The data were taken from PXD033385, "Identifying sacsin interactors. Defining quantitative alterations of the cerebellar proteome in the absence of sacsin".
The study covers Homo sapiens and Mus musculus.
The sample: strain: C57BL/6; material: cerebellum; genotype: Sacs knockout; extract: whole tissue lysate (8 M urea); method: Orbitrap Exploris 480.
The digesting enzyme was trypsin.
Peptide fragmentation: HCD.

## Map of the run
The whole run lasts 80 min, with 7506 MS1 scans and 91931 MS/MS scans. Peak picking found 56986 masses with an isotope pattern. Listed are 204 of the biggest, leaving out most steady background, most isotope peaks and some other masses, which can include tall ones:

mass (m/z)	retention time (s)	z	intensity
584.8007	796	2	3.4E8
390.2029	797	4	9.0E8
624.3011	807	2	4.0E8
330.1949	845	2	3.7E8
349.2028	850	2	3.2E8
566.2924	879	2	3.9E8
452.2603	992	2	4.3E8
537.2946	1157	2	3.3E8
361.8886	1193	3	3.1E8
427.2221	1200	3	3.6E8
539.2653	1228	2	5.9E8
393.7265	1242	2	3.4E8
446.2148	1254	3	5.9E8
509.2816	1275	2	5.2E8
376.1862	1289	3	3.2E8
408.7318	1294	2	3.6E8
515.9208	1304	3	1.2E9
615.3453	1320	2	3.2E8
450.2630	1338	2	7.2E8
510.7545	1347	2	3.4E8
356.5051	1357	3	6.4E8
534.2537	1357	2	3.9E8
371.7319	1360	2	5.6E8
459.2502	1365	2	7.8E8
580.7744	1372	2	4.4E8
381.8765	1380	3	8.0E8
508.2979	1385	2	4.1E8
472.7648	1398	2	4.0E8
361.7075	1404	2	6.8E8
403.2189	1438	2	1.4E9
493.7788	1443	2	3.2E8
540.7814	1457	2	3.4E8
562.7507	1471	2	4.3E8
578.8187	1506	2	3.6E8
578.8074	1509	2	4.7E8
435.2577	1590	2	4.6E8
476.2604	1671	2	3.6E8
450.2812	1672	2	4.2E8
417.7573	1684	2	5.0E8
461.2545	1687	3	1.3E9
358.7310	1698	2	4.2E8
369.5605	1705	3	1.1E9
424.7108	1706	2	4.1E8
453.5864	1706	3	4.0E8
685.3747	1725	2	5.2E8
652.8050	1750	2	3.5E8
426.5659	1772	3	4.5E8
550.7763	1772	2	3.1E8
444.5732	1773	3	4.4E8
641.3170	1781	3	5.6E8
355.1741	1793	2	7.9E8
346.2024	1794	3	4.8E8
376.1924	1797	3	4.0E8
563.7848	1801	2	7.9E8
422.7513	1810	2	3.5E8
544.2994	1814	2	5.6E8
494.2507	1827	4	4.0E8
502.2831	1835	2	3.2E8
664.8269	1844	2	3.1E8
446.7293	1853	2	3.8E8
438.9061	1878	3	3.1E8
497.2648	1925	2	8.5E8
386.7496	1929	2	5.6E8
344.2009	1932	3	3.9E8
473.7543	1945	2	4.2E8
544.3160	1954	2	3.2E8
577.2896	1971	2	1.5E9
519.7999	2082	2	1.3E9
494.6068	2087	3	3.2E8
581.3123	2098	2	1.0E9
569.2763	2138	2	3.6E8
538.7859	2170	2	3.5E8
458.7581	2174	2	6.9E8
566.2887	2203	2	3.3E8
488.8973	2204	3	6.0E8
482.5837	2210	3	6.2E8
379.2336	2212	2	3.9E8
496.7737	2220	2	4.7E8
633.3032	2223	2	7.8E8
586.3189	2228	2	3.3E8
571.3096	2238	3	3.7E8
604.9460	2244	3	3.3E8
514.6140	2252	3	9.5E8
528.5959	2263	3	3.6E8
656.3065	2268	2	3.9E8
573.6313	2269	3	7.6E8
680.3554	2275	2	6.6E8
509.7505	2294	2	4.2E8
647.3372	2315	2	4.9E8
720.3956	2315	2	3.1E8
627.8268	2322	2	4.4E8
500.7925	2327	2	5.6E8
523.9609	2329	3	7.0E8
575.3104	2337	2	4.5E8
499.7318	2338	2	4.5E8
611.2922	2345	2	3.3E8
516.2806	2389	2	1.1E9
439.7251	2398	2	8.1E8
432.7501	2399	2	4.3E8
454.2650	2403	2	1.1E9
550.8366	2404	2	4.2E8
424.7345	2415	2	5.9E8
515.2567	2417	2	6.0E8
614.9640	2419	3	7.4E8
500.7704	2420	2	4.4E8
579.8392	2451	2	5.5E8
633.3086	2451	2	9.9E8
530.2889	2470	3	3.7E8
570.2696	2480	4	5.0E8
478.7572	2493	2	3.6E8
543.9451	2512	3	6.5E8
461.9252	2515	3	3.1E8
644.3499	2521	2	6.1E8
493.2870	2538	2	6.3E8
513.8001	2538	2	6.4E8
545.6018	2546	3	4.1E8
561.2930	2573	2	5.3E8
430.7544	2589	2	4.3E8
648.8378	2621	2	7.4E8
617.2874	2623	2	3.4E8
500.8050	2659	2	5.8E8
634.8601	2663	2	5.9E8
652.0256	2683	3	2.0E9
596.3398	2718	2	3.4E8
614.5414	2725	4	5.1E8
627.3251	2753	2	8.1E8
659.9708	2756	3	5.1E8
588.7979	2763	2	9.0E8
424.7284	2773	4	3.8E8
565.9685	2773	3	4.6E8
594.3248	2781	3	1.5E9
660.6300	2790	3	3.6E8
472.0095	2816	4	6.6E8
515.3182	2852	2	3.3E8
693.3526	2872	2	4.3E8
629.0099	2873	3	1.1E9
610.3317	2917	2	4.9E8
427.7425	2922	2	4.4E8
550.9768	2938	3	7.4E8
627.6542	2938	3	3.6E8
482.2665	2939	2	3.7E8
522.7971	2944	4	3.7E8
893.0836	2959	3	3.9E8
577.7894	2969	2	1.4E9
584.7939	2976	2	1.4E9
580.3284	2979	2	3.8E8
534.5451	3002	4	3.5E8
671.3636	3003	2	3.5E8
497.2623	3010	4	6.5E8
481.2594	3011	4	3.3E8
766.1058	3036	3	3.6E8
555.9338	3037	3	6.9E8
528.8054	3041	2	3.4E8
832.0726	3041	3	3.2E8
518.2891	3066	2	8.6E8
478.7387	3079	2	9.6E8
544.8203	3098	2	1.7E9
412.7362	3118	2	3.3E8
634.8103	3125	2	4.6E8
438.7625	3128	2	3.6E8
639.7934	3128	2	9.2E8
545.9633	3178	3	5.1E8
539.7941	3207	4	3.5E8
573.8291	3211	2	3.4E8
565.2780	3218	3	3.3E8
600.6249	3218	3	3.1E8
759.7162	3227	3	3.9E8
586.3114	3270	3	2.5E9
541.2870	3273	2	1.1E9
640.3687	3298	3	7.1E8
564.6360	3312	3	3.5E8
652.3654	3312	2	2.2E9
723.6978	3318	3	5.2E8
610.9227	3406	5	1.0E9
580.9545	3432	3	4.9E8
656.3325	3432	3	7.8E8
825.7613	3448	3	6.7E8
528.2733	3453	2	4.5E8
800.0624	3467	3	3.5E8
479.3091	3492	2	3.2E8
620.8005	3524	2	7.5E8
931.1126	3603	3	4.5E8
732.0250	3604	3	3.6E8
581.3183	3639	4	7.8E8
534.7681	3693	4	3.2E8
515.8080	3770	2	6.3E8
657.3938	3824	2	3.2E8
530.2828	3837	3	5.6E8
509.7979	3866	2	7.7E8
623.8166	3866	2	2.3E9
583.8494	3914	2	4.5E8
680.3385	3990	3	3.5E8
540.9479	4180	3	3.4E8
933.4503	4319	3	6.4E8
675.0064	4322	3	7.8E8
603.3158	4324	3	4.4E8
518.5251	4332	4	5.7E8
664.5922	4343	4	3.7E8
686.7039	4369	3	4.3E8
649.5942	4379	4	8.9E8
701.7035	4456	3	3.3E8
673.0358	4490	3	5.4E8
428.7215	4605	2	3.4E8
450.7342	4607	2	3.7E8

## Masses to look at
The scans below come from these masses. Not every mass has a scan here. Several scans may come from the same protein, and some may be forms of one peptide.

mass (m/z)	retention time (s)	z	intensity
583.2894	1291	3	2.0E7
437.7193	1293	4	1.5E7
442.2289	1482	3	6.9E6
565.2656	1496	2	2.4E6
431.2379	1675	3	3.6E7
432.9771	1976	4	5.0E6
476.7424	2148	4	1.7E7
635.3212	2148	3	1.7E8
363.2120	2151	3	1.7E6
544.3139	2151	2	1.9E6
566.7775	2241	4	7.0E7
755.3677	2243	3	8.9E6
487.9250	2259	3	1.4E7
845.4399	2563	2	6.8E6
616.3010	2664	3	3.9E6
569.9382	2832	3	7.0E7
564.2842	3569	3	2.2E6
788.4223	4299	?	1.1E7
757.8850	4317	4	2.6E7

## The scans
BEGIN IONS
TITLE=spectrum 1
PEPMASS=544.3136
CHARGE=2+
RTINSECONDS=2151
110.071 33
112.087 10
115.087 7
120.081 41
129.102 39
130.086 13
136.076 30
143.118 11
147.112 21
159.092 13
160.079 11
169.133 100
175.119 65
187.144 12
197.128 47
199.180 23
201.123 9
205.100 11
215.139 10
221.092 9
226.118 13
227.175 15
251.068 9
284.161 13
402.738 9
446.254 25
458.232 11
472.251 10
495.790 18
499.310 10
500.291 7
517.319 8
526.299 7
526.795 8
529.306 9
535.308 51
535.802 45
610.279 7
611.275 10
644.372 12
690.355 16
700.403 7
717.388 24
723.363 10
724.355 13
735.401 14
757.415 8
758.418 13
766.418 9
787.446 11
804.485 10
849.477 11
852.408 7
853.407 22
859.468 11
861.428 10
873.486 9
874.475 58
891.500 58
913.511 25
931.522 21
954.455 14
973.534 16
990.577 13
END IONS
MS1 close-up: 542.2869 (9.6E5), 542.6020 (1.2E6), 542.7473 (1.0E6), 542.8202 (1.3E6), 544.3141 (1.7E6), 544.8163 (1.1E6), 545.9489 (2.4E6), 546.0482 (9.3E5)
Marked peaks: 175.119: y1, 517.319: y4, 402.738: y7++, 891.500: y8, 446.254: y8++, 990.577: y9, 495.790: y9++, 197.128: b2, 284.161: b3, 757.415: b8, 913.511: b9, 499.310: y4-H2O, 500.291: y4-NH3, 700.403: y6-NH3, 787.446: y7-NH3, 873.486: y8-H2O, 874.475: y8-NH3, 973.534: y9-NH3, 169.133: a2, 535.308: prec-H2O++, 535.802: prec-NH3++, 201.123: int SL, 112.087: imm(R-NH3)
First choice: PVSSSLSVRR (confidence 99%)

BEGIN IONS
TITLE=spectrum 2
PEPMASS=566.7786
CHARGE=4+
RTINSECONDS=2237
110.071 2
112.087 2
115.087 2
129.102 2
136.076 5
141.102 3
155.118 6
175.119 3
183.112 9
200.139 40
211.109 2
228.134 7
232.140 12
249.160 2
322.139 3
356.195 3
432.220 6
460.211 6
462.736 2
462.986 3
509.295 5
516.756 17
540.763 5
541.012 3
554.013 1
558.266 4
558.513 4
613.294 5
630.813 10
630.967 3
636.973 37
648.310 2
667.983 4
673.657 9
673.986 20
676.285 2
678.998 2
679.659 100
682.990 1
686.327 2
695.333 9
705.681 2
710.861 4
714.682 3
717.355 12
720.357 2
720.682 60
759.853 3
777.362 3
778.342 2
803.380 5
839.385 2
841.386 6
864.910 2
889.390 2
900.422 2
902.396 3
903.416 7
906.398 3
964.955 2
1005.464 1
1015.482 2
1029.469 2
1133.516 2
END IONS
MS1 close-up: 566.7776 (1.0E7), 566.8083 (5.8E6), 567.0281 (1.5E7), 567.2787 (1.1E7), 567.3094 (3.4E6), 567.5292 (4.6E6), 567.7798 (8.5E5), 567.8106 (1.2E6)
Marked peaks: 175.119: y1, 232.140: y2, 432.220: y4, 676.285: y6, 460.211: y8++, 516.756: y9++, 630.813: y11++, 695.333: y12++, 759.853: y13++, 841.386: y14++, 613.294: y15+++, 636.973: y16+++, 679.659: y17+++, 717.355: y18+++, 228.134: b2, 356.195: b3, 1133.516: b9, 902.396: y8-NH3, 1015.482: y9-NH3, 686.327: y12-H2O++, 211.109: b2-NH3, 200.139: a2, 112.087: imm(R-NH3), 136.076: imm(Y)
First choice: NLQARYEEEVLSREDAEGR (confidence 99%)

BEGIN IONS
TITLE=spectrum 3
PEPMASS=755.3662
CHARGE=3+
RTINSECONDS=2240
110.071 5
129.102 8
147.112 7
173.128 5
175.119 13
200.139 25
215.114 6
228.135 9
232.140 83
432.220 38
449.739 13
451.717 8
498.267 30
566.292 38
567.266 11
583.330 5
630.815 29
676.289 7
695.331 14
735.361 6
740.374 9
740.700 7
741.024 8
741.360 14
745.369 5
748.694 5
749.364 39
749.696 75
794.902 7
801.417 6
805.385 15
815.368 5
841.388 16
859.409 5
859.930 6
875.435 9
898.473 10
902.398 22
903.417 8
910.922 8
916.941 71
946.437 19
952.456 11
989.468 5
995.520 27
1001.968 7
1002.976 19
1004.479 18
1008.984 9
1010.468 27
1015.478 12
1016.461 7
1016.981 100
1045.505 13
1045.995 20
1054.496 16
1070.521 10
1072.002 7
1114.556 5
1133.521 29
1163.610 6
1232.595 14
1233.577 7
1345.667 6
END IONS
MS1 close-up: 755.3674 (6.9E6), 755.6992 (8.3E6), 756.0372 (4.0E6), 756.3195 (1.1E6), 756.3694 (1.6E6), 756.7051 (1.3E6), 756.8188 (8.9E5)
Same neutral mass as scan 2, in a different charge state and at about the same time. Recurring here: scan 2's b9, y1, y2, y4, y6, y11++, y12++ and y14++.
Marked peaks: 175.119: y1, 232.140: y2, 432.220: y4, 676.289: y6, 566.292: y10++, 630.815: y11++, 695.331: y12++, 841.388: y14++, 228.135: b2, 583.330: b5, 875.435: b7, 1004.479: b8, 1133.521: b9, 567.266: b9++, 1232.595: b10, 1345.667: b11, 794.902: b13++, 916.941: b15++, 952.456: b16++, 1016.981: b17++, 215.114: y2-NH3, 815.368: y7-NH3, 902.398: y8-NH3, 1015.478: y9-NH3, 1114.556: y10-NH3, 910.922: y15-NH3++, 946.437: y16-NH3++, 1010.468: y17-NH3++, 200.139: a2, 749.364: prec-H2O+++, 749.696: prec-NH3+++
First choice: NLQARYEEEVLSREDAEGR (confidence 99%)

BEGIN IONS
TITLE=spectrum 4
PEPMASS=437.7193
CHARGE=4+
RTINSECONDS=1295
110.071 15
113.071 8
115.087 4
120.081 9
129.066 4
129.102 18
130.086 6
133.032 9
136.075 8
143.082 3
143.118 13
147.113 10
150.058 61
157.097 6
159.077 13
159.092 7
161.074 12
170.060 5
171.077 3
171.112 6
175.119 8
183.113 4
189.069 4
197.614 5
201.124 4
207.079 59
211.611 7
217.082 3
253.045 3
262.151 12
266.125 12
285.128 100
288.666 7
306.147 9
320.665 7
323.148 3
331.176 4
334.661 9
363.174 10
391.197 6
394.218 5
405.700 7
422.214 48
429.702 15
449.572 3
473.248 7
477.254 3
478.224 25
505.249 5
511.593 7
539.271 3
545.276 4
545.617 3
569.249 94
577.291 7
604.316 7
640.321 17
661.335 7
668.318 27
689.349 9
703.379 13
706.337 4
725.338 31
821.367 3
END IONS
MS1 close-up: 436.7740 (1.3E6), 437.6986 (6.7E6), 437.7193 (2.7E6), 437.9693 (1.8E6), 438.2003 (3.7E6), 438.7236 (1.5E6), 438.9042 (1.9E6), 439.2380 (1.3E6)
Marked peaks: 175.119: y1, 262.151: y2, 391.197: y3, 478.224: y4, 577.291: y5, 706.337: y6, 821.367: y7, 449.572: y12+++, 473.248: y13+++, 511.593: y14+++, 545.276: y15+++
First choice: NTDAVRAAKDEVSESR (confidence 90%)

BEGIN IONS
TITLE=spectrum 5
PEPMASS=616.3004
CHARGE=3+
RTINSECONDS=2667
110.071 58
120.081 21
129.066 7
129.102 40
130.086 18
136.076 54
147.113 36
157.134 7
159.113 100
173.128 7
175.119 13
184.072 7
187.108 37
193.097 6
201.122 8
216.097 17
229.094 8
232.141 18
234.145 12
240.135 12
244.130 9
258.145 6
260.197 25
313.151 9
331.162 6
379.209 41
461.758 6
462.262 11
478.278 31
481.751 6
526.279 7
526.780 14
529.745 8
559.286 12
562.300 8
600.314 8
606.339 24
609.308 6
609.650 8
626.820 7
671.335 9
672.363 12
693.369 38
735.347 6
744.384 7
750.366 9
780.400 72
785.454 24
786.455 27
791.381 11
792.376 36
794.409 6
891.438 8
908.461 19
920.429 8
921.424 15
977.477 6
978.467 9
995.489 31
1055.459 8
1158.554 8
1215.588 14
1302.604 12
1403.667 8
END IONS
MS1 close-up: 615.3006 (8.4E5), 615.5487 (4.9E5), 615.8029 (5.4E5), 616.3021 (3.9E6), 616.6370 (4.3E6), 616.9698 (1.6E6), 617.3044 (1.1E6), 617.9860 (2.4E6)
Marked peaks: 175.119: y1, 232.141: y2, 379.209: y3, 478.278: y4, 606.339: y5, 693.369: y6, 780.400: y7, 908.461: y8, 995.489: y9, 1158.554: y10, 1215.588: y11, 1302.604: y12, 1403.667: y13, 187.108: b2, 244.130: b3, 331.162: b4, 891.438: y8-NH3, 977.477: y9-H2O, 978.467: y9-NH3, 750.366: y14-NH3++, 313.151: b4-H2O, 671.335: b8-H2O, 921.424: b10-H2O, 159.113: a2, 173.128: int SI-CO, 201.122: int SI, 216.097: int SQ, 240.135: int GSI-H2O, 258.145: int GSI, 120.081: imm(F), 136.076: imm(Y)
First choice: SVGSITSGYSQSSQVFGR (confidence 99%)

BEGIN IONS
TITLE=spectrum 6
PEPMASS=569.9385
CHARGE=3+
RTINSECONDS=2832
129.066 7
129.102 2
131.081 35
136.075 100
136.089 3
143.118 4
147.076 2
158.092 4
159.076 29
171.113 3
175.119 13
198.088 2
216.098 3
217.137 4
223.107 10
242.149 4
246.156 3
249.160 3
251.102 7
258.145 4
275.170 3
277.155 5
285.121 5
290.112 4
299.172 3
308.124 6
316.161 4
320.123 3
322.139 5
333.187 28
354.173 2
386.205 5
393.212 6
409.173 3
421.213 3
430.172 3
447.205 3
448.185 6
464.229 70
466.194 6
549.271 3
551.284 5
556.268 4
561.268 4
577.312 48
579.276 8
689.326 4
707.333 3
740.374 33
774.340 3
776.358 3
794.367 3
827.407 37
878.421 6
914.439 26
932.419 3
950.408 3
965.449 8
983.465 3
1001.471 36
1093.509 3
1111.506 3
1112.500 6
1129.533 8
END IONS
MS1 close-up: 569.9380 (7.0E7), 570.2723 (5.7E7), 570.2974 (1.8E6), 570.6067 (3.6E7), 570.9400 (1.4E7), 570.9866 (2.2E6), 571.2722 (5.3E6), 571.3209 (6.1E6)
Marked peaks: 175.119: y1, 246.156: y2, 333.187: y3, 464.229: y4, 577.312: y5, 740.374: y6, 827.407: y7, 914.439: y8, 1001.471: y9, 1129.533: y10, 159.076: b2, 322.139: b3, 409.173: b4, 466.194: b5, 579.276: b6, 707.333: b7, 794.367: b8, 158.092: y1-NH3, 316.161: y3-NH3, 447.205: y4-NH3, 983.465: y9-H2O, 1112.500: y10-NH3, 556.268: y10-H2O++, 448.185: b5-H2O, 561.268: b6-H2O, 689.326: b7-H2O, 776.358: b8-H2O, 131.081: a2, 551.284: a6, 143.118: int GL-CO, 171.113: int GL, 198.088: int QS-H2O, 216.098: int QS, 223.107: int YS-CO, 242.149: int LQ, 249.160: int YL-CO, 251.102: int YS, 258.145: int SGL, 277.155: int YL, 290.112: int YSG-H2O, 299.172: int GLQ, 308.124: int YSG, 386.205: int SGLQ, 136.075: imm(Y)
First choice: SAYSGLQSSSYLMSAR (confidence 99%)

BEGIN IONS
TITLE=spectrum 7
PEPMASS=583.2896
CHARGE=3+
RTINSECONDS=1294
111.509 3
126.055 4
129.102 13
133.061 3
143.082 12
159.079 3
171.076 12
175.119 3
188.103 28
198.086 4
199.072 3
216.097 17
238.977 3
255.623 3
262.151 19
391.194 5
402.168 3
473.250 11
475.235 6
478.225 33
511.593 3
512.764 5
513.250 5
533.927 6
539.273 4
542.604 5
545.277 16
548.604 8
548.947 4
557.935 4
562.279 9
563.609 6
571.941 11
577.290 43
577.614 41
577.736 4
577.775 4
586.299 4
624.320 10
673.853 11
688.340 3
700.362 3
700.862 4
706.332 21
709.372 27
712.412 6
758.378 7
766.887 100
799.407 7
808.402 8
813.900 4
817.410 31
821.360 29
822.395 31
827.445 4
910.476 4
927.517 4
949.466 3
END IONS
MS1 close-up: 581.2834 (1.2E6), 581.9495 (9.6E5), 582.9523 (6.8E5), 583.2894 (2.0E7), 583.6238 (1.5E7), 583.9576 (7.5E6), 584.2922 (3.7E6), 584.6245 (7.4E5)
The same neutral mass as scan 4, in a different charge state and at about the same time. Shared peaks include that scan's y3, y4, y5, y6, y7, y13+++, y14+++ and y15+++.
Marked peaks: 175.119: y1, 262.151: y2, 391.194: y3, 478.225: y4, 577.290: y5, 706.332: y6, 821.360: y7, 949.466: y8, 475.235: y8++, 624.320: y11++, 673.853: y12++, 709.372: y13++, 473.250: y13+++, 766.887: y14++, 511.593: y14+++, 817.410: y15++, 545.277: y15+++, 216.097: b2, 402.168: b4, 799.407: b8, 927.517: b9, 586.299: b11++, 700.362: y13-H2O++, 700.862: y13-NH3++, 758.378: y14-NH3++, 808.402: y15-H2O++, 198.086: b2-H2O, 199.072: b2-NH3, 910.476: b9-NH3, 512.764: b10-H2O++, 513.250: b10-NH3++, 577.775: b11-NH3++, 188.103: a2, 577.614: prec-NH3+++, 143.082: int AA
First choice: NTDAVRAAKDEVSESR (confidence 99%)

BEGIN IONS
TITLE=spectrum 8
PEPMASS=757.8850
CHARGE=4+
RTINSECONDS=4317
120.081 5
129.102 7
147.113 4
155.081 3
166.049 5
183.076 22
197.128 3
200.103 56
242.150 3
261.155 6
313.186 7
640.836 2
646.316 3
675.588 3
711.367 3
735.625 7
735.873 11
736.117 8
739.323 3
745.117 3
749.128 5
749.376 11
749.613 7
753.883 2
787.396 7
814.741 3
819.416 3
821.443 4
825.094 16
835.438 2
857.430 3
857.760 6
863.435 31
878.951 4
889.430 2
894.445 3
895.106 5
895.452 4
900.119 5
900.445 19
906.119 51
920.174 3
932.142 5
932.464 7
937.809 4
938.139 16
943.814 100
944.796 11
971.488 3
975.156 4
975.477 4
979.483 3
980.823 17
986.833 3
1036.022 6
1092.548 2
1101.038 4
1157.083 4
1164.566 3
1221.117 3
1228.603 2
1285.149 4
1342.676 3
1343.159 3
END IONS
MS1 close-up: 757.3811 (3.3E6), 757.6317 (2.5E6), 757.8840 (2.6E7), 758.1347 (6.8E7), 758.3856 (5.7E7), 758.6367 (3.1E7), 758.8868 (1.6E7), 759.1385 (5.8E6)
Marked peaks: 147.113: y1, 261.155: y2, 646.316: y5, 640.836: y10++, 835.438: y13++, 878.951: y14++, 749.376: y18+++, 787.396: y19+++, 825.094: y20+++, 863.435: y21+++, 906.119: y22+++, 943.814: y23+++, 200.103: b2, 313.186: b3, 129.102: y1-H2O, 979.483: y16-NH3++, 1228.603: y20-NH3++, 183.076: b2-NH3, 242.150: int QL, 120.081: imm(F)
First choice: AQLQDLNDRFASFIERVHELEQQNK (confidence 99%)

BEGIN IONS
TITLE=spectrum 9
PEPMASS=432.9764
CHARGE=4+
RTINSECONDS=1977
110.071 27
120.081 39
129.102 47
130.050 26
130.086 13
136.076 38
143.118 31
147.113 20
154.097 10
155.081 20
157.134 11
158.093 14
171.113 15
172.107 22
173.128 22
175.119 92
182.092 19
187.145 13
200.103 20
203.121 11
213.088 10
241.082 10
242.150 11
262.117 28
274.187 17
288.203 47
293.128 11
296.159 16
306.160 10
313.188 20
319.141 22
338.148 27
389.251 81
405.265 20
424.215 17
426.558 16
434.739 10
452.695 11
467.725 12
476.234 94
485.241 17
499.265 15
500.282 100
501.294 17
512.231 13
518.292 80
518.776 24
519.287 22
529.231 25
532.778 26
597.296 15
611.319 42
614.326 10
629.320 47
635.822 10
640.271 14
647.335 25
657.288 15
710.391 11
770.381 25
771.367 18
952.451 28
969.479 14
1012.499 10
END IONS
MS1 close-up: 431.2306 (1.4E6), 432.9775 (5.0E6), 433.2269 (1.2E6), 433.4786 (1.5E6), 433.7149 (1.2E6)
Marked peaks: 175.119: y1, 288.203: y2, 389.251: y3, 518.292: y4, 647.335: y5, 200.103: b2, 313.188: b3, 969.479: b9, 485.241: b9++, 158.093: y1-NH3, 500.282: y4-H2O, 629.320: y5-H2O, 635.822: y11-H2O++, 182.092: b2-H2O, 296.159: b3-NH3, 424.215: b4-NH3, 952.451: b9-NH3, 476.234: b9-H2O++, 532.778: b10-H2O++, 597.296: b11-H2O++, 172.107: a2, 143.118: int GL-CO, 171.113: int GL, 242.150: int LQ
First choice: QALQGEREGLEETLR (confidence 99%)

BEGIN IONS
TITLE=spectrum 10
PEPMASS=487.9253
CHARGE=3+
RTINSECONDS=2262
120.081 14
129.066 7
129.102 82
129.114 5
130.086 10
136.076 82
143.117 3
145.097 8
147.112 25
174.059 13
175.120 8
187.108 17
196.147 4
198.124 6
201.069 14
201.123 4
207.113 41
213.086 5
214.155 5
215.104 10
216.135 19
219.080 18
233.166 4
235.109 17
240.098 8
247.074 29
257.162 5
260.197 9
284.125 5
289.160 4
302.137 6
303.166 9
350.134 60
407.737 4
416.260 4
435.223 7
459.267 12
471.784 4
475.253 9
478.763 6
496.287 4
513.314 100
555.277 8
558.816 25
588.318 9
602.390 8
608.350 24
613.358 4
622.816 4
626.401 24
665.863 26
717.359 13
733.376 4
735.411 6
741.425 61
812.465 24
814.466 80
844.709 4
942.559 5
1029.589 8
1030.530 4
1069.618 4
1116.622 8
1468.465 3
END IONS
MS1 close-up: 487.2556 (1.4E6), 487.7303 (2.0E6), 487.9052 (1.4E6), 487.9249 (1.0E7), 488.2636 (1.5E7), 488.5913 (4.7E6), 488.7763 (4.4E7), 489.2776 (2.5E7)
Marked peaks: 147.112: y1, 260.197: y2, 602.390: y6, 814.466: y8, 407.737: y8++, 942.559: y9, 471.784: y9++, 1029.589: y10, 1116.622: y11, 558.816: y11++, 608.350: y12++, 665.863: y13++, 247.074: b2, 129.102: y1-H2O, 130.086: y1-NH3, 219.080: a2, 303.166: int SSK, 555.277: int PDLSAA
First choice: MDVSSKPDLSAALK (confidence 99%)

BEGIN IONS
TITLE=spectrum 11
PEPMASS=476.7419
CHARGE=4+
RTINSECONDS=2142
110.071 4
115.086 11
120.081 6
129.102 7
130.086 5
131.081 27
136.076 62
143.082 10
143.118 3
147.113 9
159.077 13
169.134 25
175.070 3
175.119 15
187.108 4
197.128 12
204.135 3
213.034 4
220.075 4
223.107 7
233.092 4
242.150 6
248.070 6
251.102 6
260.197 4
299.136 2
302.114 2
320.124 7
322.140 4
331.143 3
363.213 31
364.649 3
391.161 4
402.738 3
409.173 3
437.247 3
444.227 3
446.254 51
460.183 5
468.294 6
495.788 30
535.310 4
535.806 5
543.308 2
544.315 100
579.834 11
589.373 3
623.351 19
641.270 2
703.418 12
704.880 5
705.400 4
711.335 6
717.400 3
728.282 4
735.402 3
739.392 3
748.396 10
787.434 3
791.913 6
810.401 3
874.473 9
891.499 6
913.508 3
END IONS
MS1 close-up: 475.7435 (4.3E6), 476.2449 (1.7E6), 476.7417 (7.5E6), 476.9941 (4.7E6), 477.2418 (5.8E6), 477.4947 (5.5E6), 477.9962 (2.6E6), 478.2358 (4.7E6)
Compared with scan 1, the neutral mass is about 816.33 Da heavier. Shared peaks include that scan's y1, y7++, y8, y8++ and y9++.
Marked peaks: 175.119: y1, 402.738: y7++, 891.499: y8, 446.254: y8++, 495.788: y9++, 544.315: y10++, 363.213: y10+++, 579.834: y11++, 623.351: y12++, 704.880: y13++, 748.396: y14++, 791.913: y15++, 159.077: b2, 322.140: b3, 409.173: b4, 874.473: y8-NH3, 437.247: y8-H2O++, 535.310: y10-H2O++, 535.806: y10-NH3++, 739.392: y14-H2O++, 391.161: b4-H2O, 728.282: b7-H2O, 131.081: a2, 169.134: int PV-CO, 175.070: int SS, 187.108: int VS, 197.128: int PV, 223.107: int YS-CO, 233.092: int YS-H2O, 251.102: int YS, 136.076: imm(Y)
First choice: SAYSSYSAPVSSSLSVRR (confidence 99%)

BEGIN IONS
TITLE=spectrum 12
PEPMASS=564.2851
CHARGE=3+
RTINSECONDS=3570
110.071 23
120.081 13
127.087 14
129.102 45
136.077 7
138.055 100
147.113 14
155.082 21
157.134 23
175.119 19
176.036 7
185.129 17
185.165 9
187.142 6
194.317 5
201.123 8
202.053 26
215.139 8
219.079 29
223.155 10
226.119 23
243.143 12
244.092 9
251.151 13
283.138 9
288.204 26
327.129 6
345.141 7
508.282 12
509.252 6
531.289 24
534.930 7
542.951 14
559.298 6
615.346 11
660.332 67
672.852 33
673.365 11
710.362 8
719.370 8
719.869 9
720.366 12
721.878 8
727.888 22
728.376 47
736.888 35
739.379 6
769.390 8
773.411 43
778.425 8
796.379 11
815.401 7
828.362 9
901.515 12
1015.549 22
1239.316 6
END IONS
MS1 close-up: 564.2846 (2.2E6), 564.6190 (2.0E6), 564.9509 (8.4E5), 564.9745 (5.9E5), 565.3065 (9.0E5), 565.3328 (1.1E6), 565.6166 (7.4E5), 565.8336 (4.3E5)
Marked peaks: 175.119: y1, 288.204: y2, 531.289: y4, 660.332: y5, 773.411: y6, 901.515: y7, 1015.549: y8, 508.282: y8++, 615.346: y10++, 672.852: y11++, 736.888: y12++, 219.079: b2, 727.888: y12-H2O++, 728.376: y12-NH3++, 155.082: b2-CH4SO, 283.138: b3-CH4SO, 542.951: prec-CH4SO+++, 215.139: int TI, 243.143: int NK, 244.092: int QD, 327.129: int QDT-H2O, 345.141: int QDT
First choice: AM[Oxidation]QDTINKLENELR (confidence 99%)

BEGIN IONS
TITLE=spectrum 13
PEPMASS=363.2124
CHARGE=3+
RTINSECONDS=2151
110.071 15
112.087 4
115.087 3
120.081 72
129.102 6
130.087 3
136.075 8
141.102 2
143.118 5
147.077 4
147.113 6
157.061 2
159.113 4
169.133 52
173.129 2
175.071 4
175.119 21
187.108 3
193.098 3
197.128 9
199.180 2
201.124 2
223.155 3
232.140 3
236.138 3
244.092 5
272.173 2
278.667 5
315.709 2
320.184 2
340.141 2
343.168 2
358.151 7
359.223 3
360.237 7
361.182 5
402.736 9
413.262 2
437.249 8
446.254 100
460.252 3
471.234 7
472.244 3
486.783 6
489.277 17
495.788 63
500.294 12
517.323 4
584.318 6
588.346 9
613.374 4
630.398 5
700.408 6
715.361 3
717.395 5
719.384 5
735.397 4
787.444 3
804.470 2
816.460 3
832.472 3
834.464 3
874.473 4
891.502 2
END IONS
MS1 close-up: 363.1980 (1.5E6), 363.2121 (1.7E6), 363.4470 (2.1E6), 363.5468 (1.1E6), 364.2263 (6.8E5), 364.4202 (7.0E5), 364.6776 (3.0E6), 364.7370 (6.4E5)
The same neutral mass as scan 1, in a different charge state and at about the same time. Recurring here: that scan's b2, y1, y4, y7++, y8, y8++ and y9++.
Marked peaks: 175.119: y1, 517.323: y4, 630.398: y5, 315.709: y5++, 359.223: y6++, 804.470: y7, 402.736: y7++, 891.502: y8, 446.254: y8++, 495.788: y9++, 197.128: b2, 413.262: y3-NH3, 500.294: y4-NH3, 613.374: y5-NH3, 700.408: y6-NH3, 787.444: y7-NH3, 874.473: y8-NH3, 437.249: y8-H2O++, 486.783: y9-H2O++, 169.133: a2, 147.077: int SS-CO, 157.061: int SS-H2O, 159.113: int VS-CO, 173.129: int SL-CO, 175.071: int SS, 187.108: int VS, 201.124: int SL, 112.087: imm(R-NH3)
First choice: PVSSSLSVRR (confidence 99%)

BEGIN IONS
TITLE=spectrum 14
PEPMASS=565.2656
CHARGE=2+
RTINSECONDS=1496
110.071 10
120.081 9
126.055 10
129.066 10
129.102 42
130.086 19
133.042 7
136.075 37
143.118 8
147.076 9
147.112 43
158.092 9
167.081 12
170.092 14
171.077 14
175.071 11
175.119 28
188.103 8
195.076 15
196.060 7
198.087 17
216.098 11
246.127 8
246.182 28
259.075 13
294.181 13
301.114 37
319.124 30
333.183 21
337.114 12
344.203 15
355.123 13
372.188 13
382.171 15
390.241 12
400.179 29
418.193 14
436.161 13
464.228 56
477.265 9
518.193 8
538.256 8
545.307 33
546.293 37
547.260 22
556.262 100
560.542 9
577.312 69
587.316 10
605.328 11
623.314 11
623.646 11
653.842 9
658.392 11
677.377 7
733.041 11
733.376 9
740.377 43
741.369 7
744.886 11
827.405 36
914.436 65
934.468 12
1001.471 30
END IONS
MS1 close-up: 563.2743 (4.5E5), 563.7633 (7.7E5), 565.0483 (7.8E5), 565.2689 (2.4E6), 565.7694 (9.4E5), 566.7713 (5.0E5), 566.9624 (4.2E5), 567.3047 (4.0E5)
Compared with scan 6, the neutral mass is about 578.28 Da lighter. The peaks in common include scan 6's y1, y3, y4, y5, y6, y7, y8 and y9.
Marked peaks: 175.119: y1, 333.183: y3, 464.228: y4, 577.312: y5, 740.377: y6, 827.405: y7, 914.436: y8, 1001.471: y9, 216.098: b2, 158.092: y1-NH3, 198.087: b2-H2O, 188.103: a2, 556.262: prec-H2O++, 147.076: int SS-CO, 175.071: int SS, 136.075: imm(Y)
First choice: QSSSYLMSAR (confidence 99%)

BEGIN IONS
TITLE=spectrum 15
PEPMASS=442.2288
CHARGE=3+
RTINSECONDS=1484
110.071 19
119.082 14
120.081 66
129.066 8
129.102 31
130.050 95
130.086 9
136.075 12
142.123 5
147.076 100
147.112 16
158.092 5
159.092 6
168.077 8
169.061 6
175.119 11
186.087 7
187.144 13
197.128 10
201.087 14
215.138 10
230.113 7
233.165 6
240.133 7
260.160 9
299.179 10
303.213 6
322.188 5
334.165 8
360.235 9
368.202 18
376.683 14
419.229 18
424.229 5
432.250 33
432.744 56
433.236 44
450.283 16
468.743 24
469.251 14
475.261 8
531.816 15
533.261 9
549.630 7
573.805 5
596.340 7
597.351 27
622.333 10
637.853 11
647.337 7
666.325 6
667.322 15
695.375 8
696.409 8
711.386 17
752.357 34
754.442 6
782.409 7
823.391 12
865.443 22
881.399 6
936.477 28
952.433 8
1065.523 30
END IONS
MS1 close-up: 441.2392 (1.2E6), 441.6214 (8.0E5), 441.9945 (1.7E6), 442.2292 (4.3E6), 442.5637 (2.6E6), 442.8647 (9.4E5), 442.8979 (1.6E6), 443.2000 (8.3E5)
Marked peaks: 147.076: y1, 260.160: y2, 752.357: b6, 376.683: b6++, 865.443: b7, 936.477: b8, 468.743: b8++, 1065.523: b9, 533.261: b9++, 129.066: y1-H2O, 130.050: y1-NH3, 110.071: imm(H)
First choice: KVHEEEIAELQ (confidence 99%)

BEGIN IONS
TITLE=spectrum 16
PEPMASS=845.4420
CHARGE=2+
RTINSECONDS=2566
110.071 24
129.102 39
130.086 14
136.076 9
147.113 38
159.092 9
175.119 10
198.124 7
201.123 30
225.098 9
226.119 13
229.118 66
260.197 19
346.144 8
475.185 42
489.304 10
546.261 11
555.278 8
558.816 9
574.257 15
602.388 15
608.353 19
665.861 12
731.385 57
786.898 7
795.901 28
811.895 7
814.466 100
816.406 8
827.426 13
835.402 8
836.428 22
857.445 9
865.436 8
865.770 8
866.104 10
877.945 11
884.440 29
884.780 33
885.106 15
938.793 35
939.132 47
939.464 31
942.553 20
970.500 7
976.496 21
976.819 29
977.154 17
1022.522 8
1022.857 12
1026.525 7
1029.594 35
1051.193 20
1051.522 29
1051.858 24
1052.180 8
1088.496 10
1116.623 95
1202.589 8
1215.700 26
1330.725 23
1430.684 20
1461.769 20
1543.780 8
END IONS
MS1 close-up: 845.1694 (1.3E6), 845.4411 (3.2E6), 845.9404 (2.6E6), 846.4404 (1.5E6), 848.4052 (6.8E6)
Relative to scan 10, the neutral mass is about 228.12 Da heavier. The peaks in common include that scan's y6, y8, y9, y10, y11, y11++, y12++ and y13++. Moved by the same mass: scan 10's b2 to 475.185 (b4 here).
Marked peaks: 147.113: y1, 260.197: y2, 489.304: y5, 602.388: y6, 814.466: y8, 942.553: y9, 1029.594: y10, 1116.623: y11, 558.816: y11++, 1215.700: y12, 608.353: y12++, 1330.725: y13, 665.861: y13++, 1461.769: y14, 731.385: y14++, 795.901: y15++, 229.118: b2, 475.185: b4, 574.257: b5, 1088.496: b10, 1430.684: b14, 1543.780: b15, 129.102: y1-H2O, 130.086: y1-NH3, 786.898: y15-H2O++, 201.123: a2, 546.261: a5, 836.428: prec-H2O++, 346.144: int MDV, 555.278: int PDLSAA
First choice: VEMDVSSKPDLSAALK (confidence 99%)

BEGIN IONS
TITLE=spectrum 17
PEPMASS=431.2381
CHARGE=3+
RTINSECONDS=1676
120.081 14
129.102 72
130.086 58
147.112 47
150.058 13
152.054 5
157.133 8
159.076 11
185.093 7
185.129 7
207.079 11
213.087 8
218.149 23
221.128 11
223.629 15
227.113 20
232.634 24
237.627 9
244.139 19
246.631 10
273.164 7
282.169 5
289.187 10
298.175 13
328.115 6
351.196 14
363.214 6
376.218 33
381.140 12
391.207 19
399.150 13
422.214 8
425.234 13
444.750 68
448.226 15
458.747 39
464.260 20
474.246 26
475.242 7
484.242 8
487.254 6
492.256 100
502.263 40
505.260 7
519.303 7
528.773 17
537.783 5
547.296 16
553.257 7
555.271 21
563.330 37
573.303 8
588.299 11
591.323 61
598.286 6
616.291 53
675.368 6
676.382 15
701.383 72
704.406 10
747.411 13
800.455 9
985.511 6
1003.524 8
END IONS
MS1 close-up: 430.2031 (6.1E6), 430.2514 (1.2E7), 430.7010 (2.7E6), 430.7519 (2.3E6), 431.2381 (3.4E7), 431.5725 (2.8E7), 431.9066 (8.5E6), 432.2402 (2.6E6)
Marked peaks: 147.112: y1, 218.149: y2, 289.187: y3, 376.218: y4, 505.260: y5, 588.299: y6, 701.383: y7, 351.196: y7++, 800.455: y8, 244.139: b2, 391.207: b3, 492.256: b4, 246.631: b4++, 591.323: b5, 704.406: b6, 458.747: b8++, 1003.524: b9, 502.263: b9++, 537.783: b10++, 573.303: b11++, 129.102: y1-H2O, 130.086: y1-NH3, 487.254: y5-H2O, 227.113: b2-NH3, 474.246: b4-H2O, 237.627: b4-H2O++, 985.511: b9-H2O, 528.773: b10-H2O++, 363.214: a3, 464.260: a4, 563.330: a5, 425.234: prec-H2O+++, 159.076: int SA, 185.093: int T[Dehydrated]E-CO, 213.087: int T[Dehydrated]E, 120.081: imm(F)
First choice: SRFTVLT[Dehydrated]ESAAK (confidence 90%)

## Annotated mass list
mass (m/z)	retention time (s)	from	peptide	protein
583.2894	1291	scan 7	NTDAVRAAKDEVSESR	Nefl
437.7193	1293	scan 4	NTDAVRAAKDEVSESR	Nefl
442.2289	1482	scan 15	KVHEEEIAELQ	Nefl
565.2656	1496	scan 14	QSSSYLMSAR	Nefl
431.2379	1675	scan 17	SRFTVLT[Dehydrated]ESAAK	Nefl
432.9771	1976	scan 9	QALQGEREGLEETLR	Nefl
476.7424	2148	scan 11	SAYSSYSAPVSSSLSVRR	Nefl
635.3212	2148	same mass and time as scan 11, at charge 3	SAYSSYSAPVSSSLSVRR	Nefl
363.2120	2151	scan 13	PVSSSLSVRR	Nefl
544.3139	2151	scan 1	PVSSSLSVRR	Nefl
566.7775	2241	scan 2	NLQARYEEEVLSREDAEGR	Nefl
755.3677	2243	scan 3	NLQARYEEEVLSREDAEGR	Nefl
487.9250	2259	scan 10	MDVSSKPDLSAALK	Nefl
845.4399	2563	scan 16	VEMDVSSKPDLSAALK	Nefl
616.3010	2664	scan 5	SVGSITSGYSQSSQVFGR	Nefl
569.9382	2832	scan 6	SAYSGLQSSSYLMSAR	Nefl
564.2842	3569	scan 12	AM[Oxidation]QDTINKLENELR	Nefl
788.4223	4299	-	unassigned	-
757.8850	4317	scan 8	AQLQDLNDRFASFIERVHELEQQNK	Nefl

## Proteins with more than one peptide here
- Scans 1, 2, 3, 4, 5, 6, 7, 8, 9, 10, 11, 12, 13, 14, 15, 16 and 17: 14 peptides of Neurofilament light polypeptide (Nefl, P08551). These scans cover residues 38-55, 92-116, 158-191, 225-235, 245-260, 283-310, 347-360 and 405-438 of its 543 residues.